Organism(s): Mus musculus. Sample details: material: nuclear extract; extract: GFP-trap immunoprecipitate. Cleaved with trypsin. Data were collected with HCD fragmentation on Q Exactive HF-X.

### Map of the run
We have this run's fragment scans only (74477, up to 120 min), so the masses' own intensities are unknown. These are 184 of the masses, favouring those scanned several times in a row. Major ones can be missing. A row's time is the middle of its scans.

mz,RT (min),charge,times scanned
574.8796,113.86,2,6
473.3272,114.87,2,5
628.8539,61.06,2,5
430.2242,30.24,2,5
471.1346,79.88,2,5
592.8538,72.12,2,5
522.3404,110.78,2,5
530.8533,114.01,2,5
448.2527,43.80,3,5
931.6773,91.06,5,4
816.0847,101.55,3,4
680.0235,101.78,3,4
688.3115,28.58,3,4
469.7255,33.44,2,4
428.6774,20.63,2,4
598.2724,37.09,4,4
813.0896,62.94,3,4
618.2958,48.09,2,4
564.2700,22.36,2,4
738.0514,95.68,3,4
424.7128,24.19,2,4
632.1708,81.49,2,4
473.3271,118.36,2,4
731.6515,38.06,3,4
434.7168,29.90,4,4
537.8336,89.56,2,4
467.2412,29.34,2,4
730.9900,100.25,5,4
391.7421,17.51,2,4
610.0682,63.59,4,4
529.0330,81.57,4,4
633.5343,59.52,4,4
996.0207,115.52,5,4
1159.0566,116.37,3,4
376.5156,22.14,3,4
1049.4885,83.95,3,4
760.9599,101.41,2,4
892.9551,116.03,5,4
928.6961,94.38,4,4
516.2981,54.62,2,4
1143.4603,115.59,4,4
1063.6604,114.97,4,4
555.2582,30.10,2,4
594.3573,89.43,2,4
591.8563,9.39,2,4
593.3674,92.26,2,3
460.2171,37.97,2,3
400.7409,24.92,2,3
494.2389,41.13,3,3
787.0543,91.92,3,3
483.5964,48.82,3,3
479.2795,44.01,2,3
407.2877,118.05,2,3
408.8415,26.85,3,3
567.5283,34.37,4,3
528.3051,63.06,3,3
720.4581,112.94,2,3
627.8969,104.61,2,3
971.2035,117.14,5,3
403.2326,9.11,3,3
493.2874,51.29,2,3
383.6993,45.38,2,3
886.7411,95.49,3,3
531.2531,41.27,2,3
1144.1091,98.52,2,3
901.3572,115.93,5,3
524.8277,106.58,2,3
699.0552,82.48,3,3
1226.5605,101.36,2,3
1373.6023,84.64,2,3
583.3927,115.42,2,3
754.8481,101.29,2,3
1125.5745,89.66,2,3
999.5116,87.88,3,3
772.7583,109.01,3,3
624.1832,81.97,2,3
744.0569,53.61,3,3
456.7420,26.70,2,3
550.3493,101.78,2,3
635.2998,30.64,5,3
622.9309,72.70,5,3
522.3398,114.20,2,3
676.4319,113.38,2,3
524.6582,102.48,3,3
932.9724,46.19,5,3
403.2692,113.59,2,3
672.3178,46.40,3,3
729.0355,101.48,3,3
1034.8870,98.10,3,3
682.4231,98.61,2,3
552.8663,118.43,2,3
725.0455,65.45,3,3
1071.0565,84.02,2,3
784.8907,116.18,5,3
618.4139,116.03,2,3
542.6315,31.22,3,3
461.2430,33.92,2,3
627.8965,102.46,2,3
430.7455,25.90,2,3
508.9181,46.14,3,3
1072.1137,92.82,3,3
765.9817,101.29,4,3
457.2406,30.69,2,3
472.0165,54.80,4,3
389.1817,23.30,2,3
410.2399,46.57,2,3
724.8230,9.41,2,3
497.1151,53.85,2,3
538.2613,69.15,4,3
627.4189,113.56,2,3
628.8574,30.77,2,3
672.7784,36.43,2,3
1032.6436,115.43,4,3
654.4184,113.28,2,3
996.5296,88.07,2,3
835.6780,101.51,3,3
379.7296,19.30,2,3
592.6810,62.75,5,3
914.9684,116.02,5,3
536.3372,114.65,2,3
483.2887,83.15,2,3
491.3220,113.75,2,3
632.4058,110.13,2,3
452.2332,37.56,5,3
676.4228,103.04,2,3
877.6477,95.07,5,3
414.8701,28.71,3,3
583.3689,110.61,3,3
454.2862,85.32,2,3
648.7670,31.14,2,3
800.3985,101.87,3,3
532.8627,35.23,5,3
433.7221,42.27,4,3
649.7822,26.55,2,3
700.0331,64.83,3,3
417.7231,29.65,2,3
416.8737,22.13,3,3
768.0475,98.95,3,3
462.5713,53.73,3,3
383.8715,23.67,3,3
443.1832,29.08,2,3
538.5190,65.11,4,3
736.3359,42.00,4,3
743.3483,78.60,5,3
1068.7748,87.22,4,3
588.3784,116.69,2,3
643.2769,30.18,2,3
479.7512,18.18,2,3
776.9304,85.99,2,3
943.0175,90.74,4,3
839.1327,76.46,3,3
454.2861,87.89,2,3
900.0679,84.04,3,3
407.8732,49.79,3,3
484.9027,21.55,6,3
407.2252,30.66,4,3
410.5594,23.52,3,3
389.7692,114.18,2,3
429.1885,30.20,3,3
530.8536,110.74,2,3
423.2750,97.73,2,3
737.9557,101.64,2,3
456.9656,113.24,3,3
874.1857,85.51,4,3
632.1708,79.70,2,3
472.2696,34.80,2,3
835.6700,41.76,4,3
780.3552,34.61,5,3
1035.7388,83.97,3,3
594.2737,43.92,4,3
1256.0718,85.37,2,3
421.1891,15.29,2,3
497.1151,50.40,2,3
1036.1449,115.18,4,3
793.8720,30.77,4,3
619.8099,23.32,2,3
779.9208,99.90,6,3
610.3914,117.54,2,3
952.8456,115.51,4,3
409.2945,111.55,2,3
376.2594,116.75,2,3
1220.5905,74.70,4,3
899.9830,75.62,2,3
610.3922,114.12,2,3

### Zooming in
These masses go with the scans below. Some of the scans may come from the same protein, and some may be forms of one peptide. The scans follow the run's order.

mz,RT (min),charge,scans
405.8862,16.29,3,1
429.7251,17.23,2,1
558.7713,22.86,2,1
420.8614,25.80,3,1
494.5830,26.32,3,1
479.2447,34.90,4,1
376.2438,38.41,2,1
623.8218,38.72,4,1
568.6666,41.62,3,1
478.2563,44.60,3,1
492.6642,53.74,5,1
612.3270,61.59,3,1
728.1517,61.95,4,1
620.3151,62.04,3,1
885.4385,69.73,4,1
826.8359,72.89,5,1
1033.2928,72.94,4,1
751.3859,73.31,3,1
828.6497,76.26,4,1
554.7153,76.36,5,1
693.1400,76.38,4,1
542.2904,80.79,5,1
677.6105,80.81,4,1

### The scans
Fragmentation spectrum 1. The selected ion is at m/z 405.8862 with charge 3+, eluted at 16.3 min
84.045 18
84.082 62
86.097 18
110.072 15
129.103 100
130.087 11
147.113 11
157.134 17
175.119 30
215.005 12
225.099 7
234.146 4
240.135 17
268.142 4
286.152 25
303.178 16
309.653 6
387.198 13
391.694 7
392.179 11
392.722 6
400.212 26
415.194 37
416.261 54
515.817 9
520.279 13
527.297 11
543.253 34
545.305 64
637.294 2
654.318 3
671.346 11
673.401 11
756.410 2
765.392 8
Candidate: REEQKELQR 0.99
From: Nitric oxide synthase-interacting protein (Nosip, Q9D6T0)
Annotated peaks:
84.045  immonium E-H2O
84.082  immonium K-NH3
86.097  immonium L/I
175.119  y1
268.142  b2-H2O
286.152  b2
303.178  y2
387.198  a3
391.694  b6-H2O^2
392.722  y6-NH3^2
400.212  p-NH3^3
415.194  b3
416.261  y3
527.297  y4-H2O
543.253  b4
545.305  y4
654.318  b5-NH3
671.346  b5
673.401  y5

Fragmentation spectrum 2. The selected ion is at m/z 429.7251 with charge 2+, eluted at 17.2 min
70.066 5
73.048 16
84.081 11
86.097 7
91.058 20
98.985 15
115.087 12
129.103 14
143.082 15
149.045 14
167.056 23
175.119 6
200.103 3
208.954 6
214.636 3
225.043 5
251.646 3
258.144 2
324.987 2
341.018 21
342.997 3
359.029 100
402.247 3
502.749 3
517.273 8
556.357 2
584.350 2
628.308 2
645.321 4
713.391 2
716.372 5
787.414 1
Candidate: AAAQDQVR 0.99
From: Nitric oxide synthase-interacting protein (Nosip, Q9D6T0)
Annotated peaks:
115.087  a2
143.082  b2
175.119  y1
402.247  y3
517.273  y4
628.308  y5-NH3
716.372  y6
787.414  y7

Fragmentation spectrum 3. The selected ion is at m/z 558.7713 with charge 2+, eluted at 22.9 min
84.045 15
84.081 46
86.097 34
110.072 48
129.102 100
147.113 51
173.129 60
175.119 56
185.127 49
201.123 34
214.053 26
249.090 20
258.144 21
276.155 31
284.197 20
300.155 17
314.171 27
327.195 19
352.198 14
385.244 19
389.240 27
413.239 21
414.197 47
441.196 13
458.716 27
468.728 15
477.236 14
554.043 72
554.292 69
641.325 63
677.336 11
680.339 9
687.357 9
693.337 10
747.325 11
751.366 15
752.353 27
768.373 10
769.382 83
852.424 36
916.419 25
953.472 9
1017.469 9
Candidate: VTM[Oxidation]QNLNDR[Label:13C(6)15N(4)] 0.99
From: Keratin, type I cytoskeletal 16 (KRT16, P08779, Homo sapiens) (or a close relative), a common contaminant
Annotated peaks:
84.045  immonium Q-NH3
86.097  immonium L/I
173.129  a2
185.127  y1
201.123  b2
300.155  y2
414.197  y3
458.716  y7^2
641.325  y5
751.366  y6-H2O
752.353  y6-NH3
769.382  y6
852.424  y7-CH4SO
916.419  y7
953.472  y8-CH4SO
1017.469  y8

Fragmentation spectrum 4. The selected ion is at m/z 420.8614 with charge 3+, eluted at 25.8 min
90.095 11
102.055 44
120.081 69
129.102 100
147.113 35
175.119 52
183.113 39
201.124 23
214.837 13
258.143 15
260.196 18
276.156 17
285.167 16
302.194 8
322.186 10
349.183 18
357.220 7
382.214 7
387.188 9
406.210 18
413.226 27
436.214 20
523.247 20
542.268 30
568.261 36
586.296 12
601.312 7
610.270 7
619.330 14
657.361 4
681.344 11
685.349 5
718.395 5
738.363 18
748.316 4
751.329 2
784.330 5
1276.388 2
Candidate: EVFTSSSSSSSR 0.99
From: Keratin, type I cytoskeletal 16 (KRT16, P08779, Homo sapiens) (or a close relative), a common contaminant
Annotated peaks:
102.055  a1
120.081  immonium F
175.119  y1
201.124  a2
349.183  y3
436.214  y4
523.247  y5
610.270  y6

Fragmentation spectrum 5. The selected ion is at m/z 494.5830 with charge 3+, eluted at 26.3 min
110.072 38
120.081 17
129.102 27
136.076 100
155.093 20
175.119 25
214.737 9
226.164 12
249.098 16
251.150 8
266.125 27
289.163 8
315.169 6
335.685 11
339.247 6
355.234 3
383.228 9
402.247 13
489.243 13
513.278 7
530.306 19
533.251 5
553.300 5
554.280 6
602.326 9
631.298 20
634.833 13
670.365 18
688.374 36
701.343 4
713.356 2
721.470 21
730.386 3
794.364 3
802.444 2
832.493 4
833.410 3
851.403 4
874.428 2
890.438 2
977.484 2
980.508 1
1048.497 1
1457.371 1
Candidate: KDTAASGYGTQNIR 0.90
From: Nitric oxide synthase-interacting protein (Nosip, Q9D6T0)
Annotated peaks:
136.076  immonium Y
175.119  y1
335.685  y6-H2O^2
402.247  y3
489.243  y9-H2O^2
513.278  y4-NH3
530.306  y4
631.298  b7
670.365  y6-H2O
688.374  y6
794.364  b8
851.403  b9
890.438  y8-H2O
977.484  y9-H2O

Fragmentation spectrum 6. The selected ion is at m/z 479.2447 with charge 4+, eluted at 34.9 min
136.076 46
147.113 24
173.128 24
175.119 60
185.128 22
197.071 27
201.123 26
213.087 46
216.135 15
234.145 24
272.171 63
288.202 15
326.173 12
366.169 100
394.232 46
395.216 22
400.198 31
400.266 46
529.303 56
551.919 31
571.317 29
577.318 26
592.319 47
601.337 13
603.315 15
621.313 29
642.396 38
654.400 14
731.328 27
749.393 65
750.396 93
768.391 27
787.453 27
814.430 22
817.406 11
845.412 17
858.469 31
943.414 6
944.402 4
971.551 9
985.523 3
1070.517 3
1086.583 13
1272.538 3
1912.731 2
Candidate: SDKREDPDLSELEKPR 0.99
From: Sister chromatid cohesion protein PDS5 homolog B (Pds5b, Q4VA53)
Annotated peaks:
175.119  y1
272.171  y2
326.173  int. PDL
366.169  b6^2
395.216  y10^3
400.266  y3
529.303  y4
592.319  y10^2
642.396  y5
731.328  b6
858.469  y7
943.414  b8
971.551  y8
1086.583  y9

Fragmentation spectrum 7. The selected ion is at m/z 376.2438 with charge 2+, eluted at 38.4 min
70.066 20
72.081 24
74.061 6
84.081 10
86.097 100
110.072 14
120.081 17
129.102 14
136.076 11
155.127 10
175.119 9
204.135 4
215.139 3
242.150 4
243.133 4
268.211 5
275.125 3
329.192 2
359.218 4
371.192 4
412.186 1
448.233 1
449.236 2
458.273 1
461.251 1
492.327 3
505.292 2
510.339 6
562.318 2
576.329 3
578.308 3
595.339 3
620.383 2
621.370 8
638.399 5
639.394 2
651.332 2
Candidate: AGLELLK[Label:13C(6)15N(2)] 0.50
From: Sister chromatid cohesion protein PDS5 homolog B (Pds5b, Q4VA53), if the peptide is right
Annotated peaks:
86.097  immonium L/I
155.127  y1
215.139  int. LE-CO
242.150  b3
243.133  int. LE
268.211  y2
371.192  b4
492.327  y4-H2O
510.339  y4

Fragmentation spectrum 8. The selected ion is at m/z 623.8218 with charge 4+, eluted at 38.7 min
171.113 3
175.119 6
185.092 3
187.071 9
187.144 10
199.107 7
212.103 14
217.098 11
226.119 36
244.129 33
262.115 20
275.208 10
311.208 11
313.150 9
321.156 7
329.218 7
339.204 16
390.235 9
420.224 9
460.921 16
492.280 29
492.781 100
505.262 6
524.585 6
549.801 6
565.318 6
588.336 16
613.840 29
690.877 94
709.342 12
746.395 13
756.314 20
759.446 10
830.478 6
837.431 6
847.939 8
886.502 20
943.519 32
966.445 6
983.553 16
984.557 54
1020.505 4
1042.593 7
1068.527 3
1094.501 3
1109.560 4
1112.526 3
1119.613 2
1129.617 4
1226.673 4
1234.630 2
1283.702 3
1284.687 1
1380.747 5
Candidate: AATLPNTEGEQPGPSVGPVGKDKDK 0.99
From: Nitric oxide synthase-interacting protein (Nosip, Q9D6T0)
Annotated peaks:
185.092  int. PS
187.071  int. EG
212.103  int. PN
226.119  b3-H2O
244.129  b3
313.150  int. PNT
339.204  b4-H2O
390.235  y3
460.921  y14^3
505.262  y4
565.318  y11^2
613.840  y12^2
690.877  y14^2
746.395  y15-NH3^2
847.939  y17^2
886.502  y8
943.519  y9
966.445  b10-H2O
1042.593  y10
1068.527  y21^2
1094.501  b11-H2O
1112.526  b11
1129.617  y11
1226.673  y12
1283.702  y13
1380.747  y14

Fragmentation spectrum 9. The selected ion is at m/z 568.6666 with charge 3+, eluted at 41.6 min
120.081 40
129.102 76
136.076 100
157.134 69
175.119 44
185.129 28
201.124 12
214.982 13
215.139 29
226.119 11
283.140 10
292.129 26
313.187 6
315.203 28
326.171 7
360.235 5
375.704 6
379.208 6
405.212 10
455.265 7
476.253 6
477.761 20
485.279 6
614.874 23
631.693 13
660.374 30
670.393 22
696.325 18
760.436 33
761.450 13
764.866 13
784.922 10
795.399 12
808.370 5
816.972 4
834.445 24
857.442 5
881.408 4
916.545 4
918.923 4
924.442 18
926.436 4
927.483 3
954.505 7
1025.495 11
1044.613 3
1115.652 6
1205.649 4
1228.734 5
Candidate: ALYQLAQKKPFTPAK 0.99
From: Phenylalanine--tRNA ligase alpha subunit (Farsa, Q8C0C7)
Annotated peaks:
120.081  immonium F
129.102  y1-H2O
136.076  immonium Y
157.134  a2
185.129  b2
201.124  y2-NH3
292.129  int. YQ
313.187  int. QLA
315.203  y3
405.212  int. LYQ
476.253  b4
614.874  y11^2
660.374  b6
670.393  y12-NH3^2
760.436  y13^2
816.972  y14^2
916.545  y8
1044.613  b9
1115.652  y10
1228.734  y11

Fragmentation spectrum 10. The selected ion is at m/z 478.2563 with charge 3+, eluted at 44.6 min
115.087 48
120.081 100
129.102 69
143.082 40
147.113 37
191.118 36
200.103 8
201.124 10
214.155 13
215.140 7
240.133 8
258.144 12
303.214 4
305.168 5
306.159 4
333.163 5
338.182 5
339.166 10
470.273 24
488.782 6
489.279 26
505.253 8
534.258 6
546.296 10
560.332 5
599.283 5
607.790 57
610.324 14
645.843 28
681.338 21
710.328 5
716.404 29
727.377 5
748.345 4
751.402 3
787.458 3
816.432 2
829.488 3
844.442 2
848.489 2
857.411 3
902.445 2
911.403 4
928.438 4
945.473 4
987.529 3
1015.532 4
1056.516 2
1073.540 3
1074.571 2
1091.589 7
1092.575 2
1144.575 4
Candidate: AAAQDQVRGFLEK 0.99
From: Nitric oxide synthase-interacting protein (Nosip, Q9D6T0)
Annotated peaks:
115.087  a2
120.081  immonium F
129.102  y1-H2O
143.082  b2
147.113  y1
200.103  int. AQ
258.144  y2-H2O
488.782  y8^2
546.296  y9^2
610.324  y10^2
645.843  y11^2
1091.589  y9

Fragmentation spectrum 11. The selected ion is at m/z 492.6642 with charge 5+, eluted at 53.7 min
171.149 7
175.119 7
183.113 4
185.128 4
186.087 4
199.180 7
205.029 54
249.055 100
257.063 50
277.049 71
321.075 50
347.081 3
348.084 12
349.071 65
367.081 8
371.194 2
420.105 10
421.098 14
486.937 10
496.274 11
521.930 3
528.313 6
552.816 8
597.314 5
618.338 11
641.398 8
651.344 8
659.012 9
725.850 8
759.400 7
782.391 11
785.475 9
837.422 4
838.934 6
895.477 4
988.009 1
Candidate: LNSGLGQLILKEEMEKESRER 0.90
From: Actin-binding LIM protein 1 (Ablim1, Q8K4G5)
Annotated peaks:
175.119  y1
521.930  y12^3
597.314  y14^3
659.012  y16^3
725.850  y11^2
782.391  y12^2
838.934  y13^2
895.477  y14^2
988.009  y16^2

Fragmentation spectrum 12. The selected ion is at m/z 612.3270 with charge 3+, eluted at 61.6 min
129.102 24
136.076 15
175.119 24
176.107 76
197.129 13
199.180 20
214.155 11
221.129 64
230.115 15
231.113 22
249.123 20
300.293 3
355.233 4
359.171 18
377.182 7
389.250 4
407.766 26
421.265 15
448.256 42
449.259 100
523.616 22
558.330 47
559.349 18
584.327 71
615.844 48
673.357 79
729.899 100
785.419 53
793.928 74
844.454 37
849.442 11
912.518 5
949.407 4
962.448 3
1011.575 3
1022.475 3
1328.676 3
Candidate: FTQLDDSVDRVGLITR 0.99
From: Nitric oxide synthase-interacting protein (Nosip, Q9D6T0)
Annotated peaks:
175.119  y1
221.129  a2
230.115  int. TQ
231.113  b2-H2O
249.123  b2
359.171  b3-H2O
377.182  b3
389.250  y3
407.766  y7^2
558.330  y10^2
615.844  y11^2
673.357  y12^2
729.899  y13^2
785.419  y14-NH3^2
793.928  y14^2
844.454  y15^2
912.518  y8-NH3
1328.676  y12-NH3

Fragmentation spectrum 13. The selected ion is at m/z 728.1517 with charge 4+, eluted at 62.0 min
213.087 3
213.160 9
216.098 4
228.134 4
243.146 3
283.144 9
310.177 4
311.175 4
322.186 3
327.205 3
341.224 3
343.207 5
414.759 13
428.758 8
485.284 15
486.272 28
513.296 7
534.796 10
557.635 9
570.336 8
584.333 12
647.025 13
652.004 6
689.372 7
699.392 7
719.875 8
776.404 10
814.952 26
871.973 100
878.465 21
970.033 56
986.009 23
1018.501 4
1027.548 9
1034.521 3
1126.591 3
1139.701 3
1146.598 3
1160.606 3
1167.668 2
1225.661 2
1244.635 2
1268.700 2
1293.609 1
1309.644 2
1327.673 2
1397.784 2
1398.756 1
Candidate: LIRKDMVDPVNGDTLTERDIIVLQR 0.90
From: Nitric oxide synthase-interacting protein (Nosip, Q9D6T0)
Annotated peaks:
213.087  int. DP
213.160  int. IV
428.758  b7^2
486.272  b8^2
534.796  b9^2
584.333  b10^2
647.025  y17^3
814.952  y14^2
871.973  y15^2
970.033  y17^2
1027.548  b18^2
1167.668  b10
1398.756  y24^2

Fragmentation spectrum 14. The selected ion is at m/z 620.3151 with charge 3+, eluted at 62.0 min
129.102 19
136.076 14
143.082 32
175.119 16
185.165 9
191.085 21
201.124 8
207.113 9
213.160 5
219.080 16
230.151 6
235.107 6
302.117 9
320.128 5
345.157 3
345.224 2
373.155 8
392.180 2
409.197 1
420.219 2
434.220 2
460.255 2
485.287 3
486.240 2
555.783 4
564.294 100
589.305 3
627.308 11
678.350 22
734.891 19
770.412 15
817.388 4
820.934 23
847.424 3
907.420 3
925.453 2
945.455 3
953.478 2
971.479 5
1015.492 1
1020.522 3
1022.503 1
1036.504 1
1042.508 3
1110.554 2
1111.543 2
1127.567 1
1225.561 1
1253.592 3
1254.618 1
Candidate: SMTALLDPAQIEERER 0.99
From: Coiled-coil domain-containing protein 66 (Ccdc66, Q6NS45)
Annotated peaks:
175.119  y1
191.085  a2
219.080  b2
302.117  b3-H2O
320.128  b3
373.155  b4-H2O
486.240  b5-H2O
555.783  y9-NH3^2
564.294  y9^2
589.305  y4
678.350  y11^2
734.891  y12^2
770.412  y13^2
820.934  y14^2
1110.554  y9-NH3

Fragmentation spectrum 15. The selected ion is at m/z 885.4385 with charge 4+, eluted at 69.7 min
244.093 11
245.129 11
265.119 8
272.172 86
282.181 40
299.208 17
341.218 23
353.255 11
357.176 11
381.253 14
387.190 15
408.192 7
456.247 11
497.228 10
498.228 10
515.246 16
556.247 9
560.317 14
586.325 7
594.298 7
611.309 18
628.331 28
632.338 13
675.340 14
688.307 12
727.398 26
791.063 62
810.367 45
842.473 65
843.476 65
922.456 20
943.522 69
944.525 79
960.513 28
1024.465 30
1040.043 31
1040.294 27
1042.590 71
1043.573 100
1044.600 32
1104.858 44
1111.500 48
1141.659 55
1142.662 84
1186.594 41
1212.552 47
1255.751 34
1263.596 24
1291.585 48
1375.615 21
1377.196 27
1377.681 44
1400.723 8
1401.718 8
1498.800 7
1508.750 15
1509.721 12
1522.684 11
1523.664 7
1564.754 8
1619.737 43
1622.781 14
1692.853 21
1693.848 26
Candidate: VKAIYDIERPDLITYEPFYTSGYEDKQER 0.90
From: Actin-binding LIM protein 1 (Ablim1, Q8K4G5)
Annotated peaks:
282.181  b3-NH3
299.208  b3
408.192  int. PFY
498.228  int. ERPD
556.247  y9^2
560.317  y4
675.340  y5
688.307  y11^2
810.367  y13^2
960.513  b16^2
1024.465  y8
1111.500  y9
1212.552  y10
1375.615  y11
1522.684  y12
1619.737  y13
Likely co-fragmented peptide: TGIDQLVVTPISQAQAK (2+, m/z 884.99): b4 387.190, b5 515.246, b6 628.331, y6 632.338, b7 727.398, y8 842.473, y9 943.522, y10 1042.590, y11 1141.659

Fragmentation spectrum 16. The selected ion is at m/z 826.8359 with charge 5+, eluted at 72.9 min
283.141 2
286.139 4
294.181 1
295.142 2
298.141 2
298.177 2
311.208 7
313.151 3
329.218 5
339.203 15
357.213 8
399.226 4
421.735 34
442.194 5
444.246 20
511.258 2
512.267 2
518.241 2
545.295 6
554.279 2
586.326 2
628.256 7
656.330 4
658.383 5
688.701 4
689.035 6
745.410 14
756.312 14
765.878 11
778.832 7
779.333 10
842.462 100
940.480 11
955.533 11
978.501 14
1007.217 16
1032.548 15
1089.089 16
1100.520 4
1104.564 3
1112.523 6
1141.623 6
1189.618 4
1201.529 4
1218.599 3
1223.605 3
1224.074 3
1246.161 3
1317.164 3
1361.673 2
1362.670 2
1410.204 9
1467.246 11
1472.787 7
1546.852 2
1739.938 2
Candidate: AATLPNTEGEQPGPSVGPVGKDKDKALPSFWIPSLTPEAK 0.90
From: Nitric oxide synthase-interacting protein (Nosip, Q9D6T0)
Annotated peaks:
283.141  int. QPG
295.142  int. PNT-H2O
298.141  int. PEA
298.177  int. LPS
313.151  int. PNT
329.218  a4
339.203  b4-H2O
357.213  b4
399.226  int. PSLT
421.735  y8^2
442.194  int. PNTE
444.246  y4
518.241  int. PSFW
545.295  y5
628.256  int. PNTEGE
658.383  y6
745.410  y7
842.462  y8
1112.523  b11
1141.623  y10
1472.787  y13

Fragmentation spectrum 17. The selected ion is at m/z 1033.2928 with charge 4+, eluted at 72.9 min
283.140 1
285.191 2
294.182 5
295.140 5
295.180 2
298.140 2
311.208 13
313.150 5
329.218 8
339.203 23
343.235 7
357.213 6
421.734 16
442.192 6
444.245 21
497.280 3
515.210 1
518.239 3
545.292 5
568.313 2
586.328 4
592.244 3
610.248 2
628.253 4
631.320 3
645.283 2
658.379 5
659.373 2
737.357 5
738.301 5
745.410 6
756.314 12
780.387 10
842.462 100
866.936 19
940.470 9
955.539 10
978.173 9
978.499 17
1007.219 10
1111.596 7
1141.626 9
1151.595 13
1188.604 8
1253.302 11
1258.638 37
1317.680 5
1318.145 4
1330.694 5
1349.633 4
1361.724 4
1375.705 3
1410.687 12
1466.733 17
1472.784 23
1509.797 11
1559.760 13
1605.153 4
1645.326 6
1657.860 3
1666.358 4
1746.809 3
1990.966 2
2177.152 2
The same neutral mass as scan 16, in a different charge state and at about the same time. Shared peaks include that scan's y4, y5, y6, y7, y8, y8^2, y10 and y13.
Candidate: AATLPNTEGEQPGPSVGPVGKDKDKALPSFWIPSLTPEAK 0.90
From: Nitric oxide synthase-interacting protein (Nosip, Q9D6T0)
Annotated peaks:
283.140  int. QPG
285.191  int. VGK
295.140  int. PNT-H2O
298.140  int. PEA
313.150  int. PNT
329.218  a4
339.203  b4-H2O
357.213  b4
421.734  y8^2
442.192  int. PNTE
444.245  y4
518.239  int. PSFW
545.292  y5
568.313  b6
631.320  int. PSFWI
658.379  y6
745.410  y7
780.387  b8-H2O
842.462  y8
955.539  y9
1111.596  y32^3
1141.626  y10
1258.638  y36^3
1375.705  y12
1472.784  y13
1509.797  y29^2
1657.860  y32-H2O^2

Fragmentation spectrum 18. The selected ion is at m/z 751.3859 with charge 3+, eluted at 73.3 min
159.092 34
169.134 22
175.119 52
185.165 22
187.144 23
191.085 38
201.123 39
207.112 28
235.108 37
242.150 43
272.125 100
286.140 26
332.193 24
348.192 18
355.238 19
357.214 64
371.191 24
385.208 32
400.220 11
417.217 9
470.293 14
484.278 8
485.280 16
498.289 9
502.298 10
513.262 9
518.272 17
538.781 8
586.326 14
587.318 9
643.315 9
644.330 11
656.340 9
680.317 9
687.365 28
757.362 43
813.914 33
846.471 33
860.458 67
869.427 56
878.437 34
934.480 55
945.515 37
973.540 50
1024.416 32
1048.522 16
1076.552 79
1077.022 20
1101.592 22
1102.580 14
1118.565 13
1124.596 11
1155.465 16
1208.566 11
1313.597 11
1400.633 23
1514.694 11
Candidate: VGDIIQIISKDDHNWWQGK 0.99
From: Peripheral plasma membrane protein CASK (Cask, O70589)
Annotated peaks:
159.092  immonium W
272.125  b3
286.140  int. GDI
332.193  y3
357.214  a4
385.208  b4
498.289  b5
518.272  y4
757.362  y12^2
813.914  y13^2
869.427  y14-NH3^2
934.480  y15^2
1048.522  y17^2
1077.022  y18^2
1313.597  y10
1400.633  y11

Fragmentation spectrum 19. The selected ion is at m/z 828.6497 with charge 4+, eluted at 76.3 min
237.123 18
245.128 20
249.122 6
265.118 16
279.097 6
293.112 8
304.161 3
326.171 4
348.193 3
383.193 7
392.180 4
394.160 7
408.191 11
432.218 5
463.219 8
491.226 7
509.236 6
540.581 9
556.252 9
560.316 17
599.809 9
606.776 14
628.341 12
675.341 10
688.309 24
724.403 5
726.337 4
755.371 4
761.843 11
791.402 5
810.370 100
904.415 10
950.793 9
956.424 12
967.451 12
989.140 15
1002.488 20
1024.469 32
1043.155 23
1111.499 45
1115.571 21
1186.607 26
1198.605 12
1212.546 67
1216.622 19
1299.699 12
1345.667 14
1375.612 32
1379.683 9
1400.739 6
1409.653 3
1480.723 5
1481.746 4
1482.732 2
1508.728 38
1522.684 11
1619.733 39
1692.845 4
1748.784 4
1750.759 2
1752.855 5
Against scan 15, the neutral mass is about 227.16 Da lighter. Recurring here: scan 15's y9, y9^2, y10, y11, y11^2, y12, y13 and y13^2.
Candidate: AIYDIERPDLITYEPFYTSGYEDKQER 0.99
From: Actin-binding LIM protein 1 (Ablim1, Q8K4G5)
Annotated peaks:
237.123  int. TY-CO
245.128  int. PF
265.118  int. TY
279.097  int. YD
293.112  int. YE
304.161  y2
326.171  int. PDL
348.193  b3
392.180  int. IYD
394.160  int. TYE
408.191  int. PFY
432.218  y3
463.219  b4
509.236  int. PFYT
540.581  y13^3
556.252  y9^2
560.316  y4
606.776  y10^2
675.341  y5
688.309  y11^2
761.843  y12^2
810.370  y13^2
956.424  y15^2
967.451  y7
1024.469  y8
1043.155  y25^3
1111.499  y9
1186.607  b10
1212.546  y10
1299.699  b11
1375.612  y11
1400.739  b12
1522.684  y12
1619.733  y13
1692.845  b14
1748.784  y14

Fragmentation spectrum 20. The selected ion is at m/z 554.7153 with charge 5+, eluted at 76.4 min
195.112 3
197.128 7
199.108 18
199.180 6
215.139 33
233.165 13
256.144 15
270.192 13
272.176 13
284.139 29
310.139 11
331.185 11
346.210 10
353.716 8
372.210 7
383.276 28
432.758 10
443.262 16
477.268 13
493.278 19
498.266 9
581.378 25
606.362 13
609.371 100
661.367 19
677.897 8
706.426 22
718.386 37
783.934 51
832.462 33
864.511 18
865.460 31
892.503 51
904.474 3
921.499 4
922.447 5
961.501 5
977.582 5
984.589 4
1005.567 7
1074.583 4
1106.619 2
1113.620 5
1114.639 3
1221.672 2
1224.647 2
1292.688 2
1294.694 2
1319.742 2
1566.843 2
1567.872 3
Candidate: IRIPEPWITPPDLQEKIHIFAQK 0.99
From: Zinc finger protein RFP (Trim27, Q62158)
Annotated peaks:
195.112  int. PP
197.128  int. IT-H2O
199.108  int. TP
215.139  int. IT
256.144  int. PW-CO
270.192  b2
284.139  int. PW
310.139  int. PPD
346.210  y3
353.716  b6^2
372.210  y6^2
383.276  b3
493.278  y4
581.378  a5
606.362  y5
609.371  b5
677.897  y11^2
706.426  b6
783.934  y13^2
832.462  y14^2
864.511  a7
892.503  b7
984.589  y8
1005.567  b17-NH3^2
1106.619  b9
1113.620  y9
1319.742  y22-H2O^2
1566.843  y13

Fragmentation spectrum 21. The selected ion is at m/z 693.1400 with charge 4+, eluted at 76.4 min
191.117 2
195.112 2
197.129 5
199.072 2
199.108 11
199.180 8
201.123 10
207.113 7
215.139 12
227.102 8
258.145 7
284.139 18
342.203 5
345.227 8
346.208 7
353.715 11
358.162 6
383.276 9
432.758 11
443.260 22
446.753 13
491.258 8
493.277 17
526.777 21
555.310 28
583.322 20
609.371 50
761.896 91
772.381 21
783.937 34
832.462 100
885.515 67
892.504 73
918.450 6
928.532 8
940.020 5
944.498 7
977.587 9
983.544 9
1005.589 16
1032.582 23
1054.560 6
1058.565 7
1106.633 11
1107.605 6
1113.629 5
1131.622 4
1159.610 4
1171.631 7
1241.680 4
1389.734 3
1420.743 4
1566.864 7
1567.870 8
Same neutral mass as scan 20, in a different charge state and at about the same time. The peaks in common include scan 20's b6^2, b7, b9, y3, y4, y13, y13^2 and y14^2.
Candidate: IRIPEPWITPPDLQEKIHIFAQK 0.99
From: Zinc finger protein RFP (Trim27, Q62158)
Annotated peaks:
195.112  int. PP
197.129  int. IT-H2O
199.108  int. TP
215.139  int. IT
227.102  int. PE
258.145  y2-NH3
284.139  int. PW
346.208  y3
353.715  b6^2
383.276  b3
446.753  b7^2
493.277  y4
555.310  y14^3
609.371  b5
783.937  y13^2
832.462  y14^2
892.504  b7
977.587  a8
1005.589  b8
1106.633  b9
1566.864  y13
1567.870  y13 iso1

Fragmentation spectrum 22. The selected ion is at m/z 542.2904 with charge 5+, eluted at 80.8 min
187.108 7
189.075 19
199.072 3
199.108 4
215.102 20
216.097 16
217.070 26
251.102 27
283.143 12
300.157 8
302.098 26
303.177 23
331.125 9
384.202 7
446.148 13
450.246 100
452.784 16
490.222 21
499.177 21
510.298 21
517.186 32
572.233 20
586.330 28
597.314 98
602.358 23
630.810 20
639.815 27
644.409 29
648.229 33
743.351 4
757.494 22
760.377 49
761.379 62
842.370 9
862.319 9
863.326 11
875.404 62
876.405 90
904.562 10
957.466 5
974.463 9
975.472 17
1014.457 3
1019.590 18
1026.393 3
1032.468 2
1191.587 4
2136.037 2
Candidate: FVHSENQHLVSPEALDFLDKLLR 0.90
From: Casein kinase II subunit alpha (Csnk2a1, Q60737)
Annotated peaks:
300.157  int. ALD
384.202  b3
452.784  y7^2
490.222  b8^2
510.298  y8^2
602.358  y10^2
630.810  b11-H2O^2
639.815  b11^2
644.409  y5
757.494  y6
904.562  y7
1019.590  y8
1191.587  b10
Likely co-fragmented peptide: SQDDAMVDYFFQR (3+, m/z 541.24): b2 216.097, y2 303.177, b3 331.125, b4 446.148, y3 450.246, b5 517.186, y4 597.314, b6 648.229, y5 760.377, b8 862.319, y6 875.404

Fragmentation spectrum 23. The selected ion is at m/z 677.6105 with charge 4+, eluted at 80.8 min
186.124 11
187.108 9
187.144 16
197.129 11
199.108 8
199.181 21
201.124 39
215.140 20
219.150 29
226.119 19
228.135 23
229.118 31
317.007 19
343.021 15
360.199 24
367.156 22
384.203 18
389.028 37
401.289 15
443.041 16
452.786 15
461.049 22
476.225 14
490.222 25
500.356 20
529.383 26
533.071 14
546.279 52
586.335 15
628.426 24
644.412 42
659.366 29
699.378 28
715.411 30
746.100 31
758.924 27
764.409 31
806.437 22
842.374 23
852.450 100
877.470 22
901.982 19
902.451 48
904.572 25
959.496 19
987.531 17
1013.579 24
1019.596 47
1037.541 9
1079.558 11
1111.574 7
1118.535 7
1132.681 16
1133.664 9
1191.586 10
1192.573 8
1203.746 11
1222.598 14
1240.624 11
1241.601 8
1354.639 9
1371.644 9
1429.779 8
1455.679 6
The same neutral mass as scan 22, at another charge and at about the same time. Recurring here: scan 22's b3, b8^2, b10, y5, y7, y7^2 and y8.
Candidate: FVHSENQHLVSPEALDFLDKLLR 0.99
From: Casein kinase II subunit alpha (Csnk2a1, Q60737)
Annotated peaks:
219.150  a2
384.203  b3
401.289  y3
452.786  y7^2
490.222  b8^2
529.383  y4
644.412  y5
715.411  y12^2
758.924  y13^2
842.374  b7
902.451  b16^2
904.572  y7
1019.596  y8
1132.681  y9
1191.586  b10
1429.779  y12

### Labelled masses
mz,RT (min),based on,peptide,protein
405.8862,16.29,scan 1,REEQKELQR,Nosip
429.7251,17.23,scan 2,AAAQDQVR,Nosip
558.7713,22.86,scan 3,VTM[Oxidation]QNLNDR[Label:13C(6)15N(4)],"KRT16 of Homo sapiens (or a close relative), a contaminant"
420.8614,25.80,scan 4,EVFTSSSSSSSR,"KRT16 of Homo sapiens (or a close relative), a contaminant"
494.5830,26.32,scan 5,KDTAASGYGTQNIR,Nosip
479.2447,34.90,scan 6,SDKREDPDLSELEKPR,Pds5b
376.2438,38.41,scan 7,AGLELLK[Label:13C(6)15N(2)] (uncertain),"Pds5b, if the peptide is right"
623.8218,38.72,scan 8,AATLPNTEGEQPGPSVGPVGKDKDK,Nosip
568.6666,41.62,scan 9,ALYQLAQKKPFTPAK,Farsa
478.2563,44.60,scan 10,AAAQDQVRGFLEK,Nosip
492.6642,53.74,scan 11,LNSGLGQLILKEEMEKESRER,Ablim1
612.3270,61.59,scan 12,FTQLDDSVDRVGLITR,Nosip
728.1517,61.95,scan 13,LIRKDMVDPVNGDTLTERDIIVLQR,Nosip
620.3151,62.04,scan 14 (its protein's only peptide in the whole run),SMTALLDPAQIEERER,Ccdc66 (rests on one peptide)
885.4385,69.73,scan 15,VKAIYDIERPDLITYEPFYTSGYEDKQER,Ablim1
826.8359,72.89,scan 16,AATLPNTEGEQPGPSVGPVGKDKDKALPSFWIPSLTPEAK,Nosip
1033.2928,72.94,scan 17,AATLPNTEGEQPGPSVGPVGKDKDKALPSFWIPSLTPEAK,Nosip
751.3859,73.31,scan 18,VGDIIQIISKDDHNWWQGK,Cask
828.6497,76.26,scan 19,AIYDIERPDLITYEPFYTSGYEDKQER,Ablim1
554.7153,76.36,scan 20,IRIPEPWITPPDLQEKIHIFAQK,Trim27
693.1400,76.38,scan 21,IRIPEPWITPPDLQEKIHIFAQK,Trim27
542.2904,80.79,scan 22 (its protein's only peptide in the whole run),FVHSENQHLVSPEALDFLDKLLR,Csnk2a1 (rests on one peptide)
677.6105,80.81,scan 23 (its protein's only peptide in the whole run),FVHSENQHLVSPEALDFLDKLLR,Csnk2a1 (rests on one peptide)

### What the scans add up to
- Scans 1, 2, 5, 8, 10, 12, 13, 16 and 17: 8 peptides of Nitric oxide synthase-interacting protein (Nosip, Q9D6T0). These scans cover residues 21-34, 96-117, 133-172, 202-217 and 254-278 of its 301 residues.
- Scans 3 and 4: 2 peptides of Keratin, type I cytoskeletal 16 (KRT16, P08779, Homo sapiens), a common contaminant. These scans cover residues 119-127 and 442-453 of its 473 residues. 1 of the peptides could also come from a close relative.
- Scans 11, 15 and 19: 3 peptides of Actin-binding LIM protein 1 (Ablim1, Q8K4G5). These scans cover residues 436-464 and 694-714 of its 861 residues.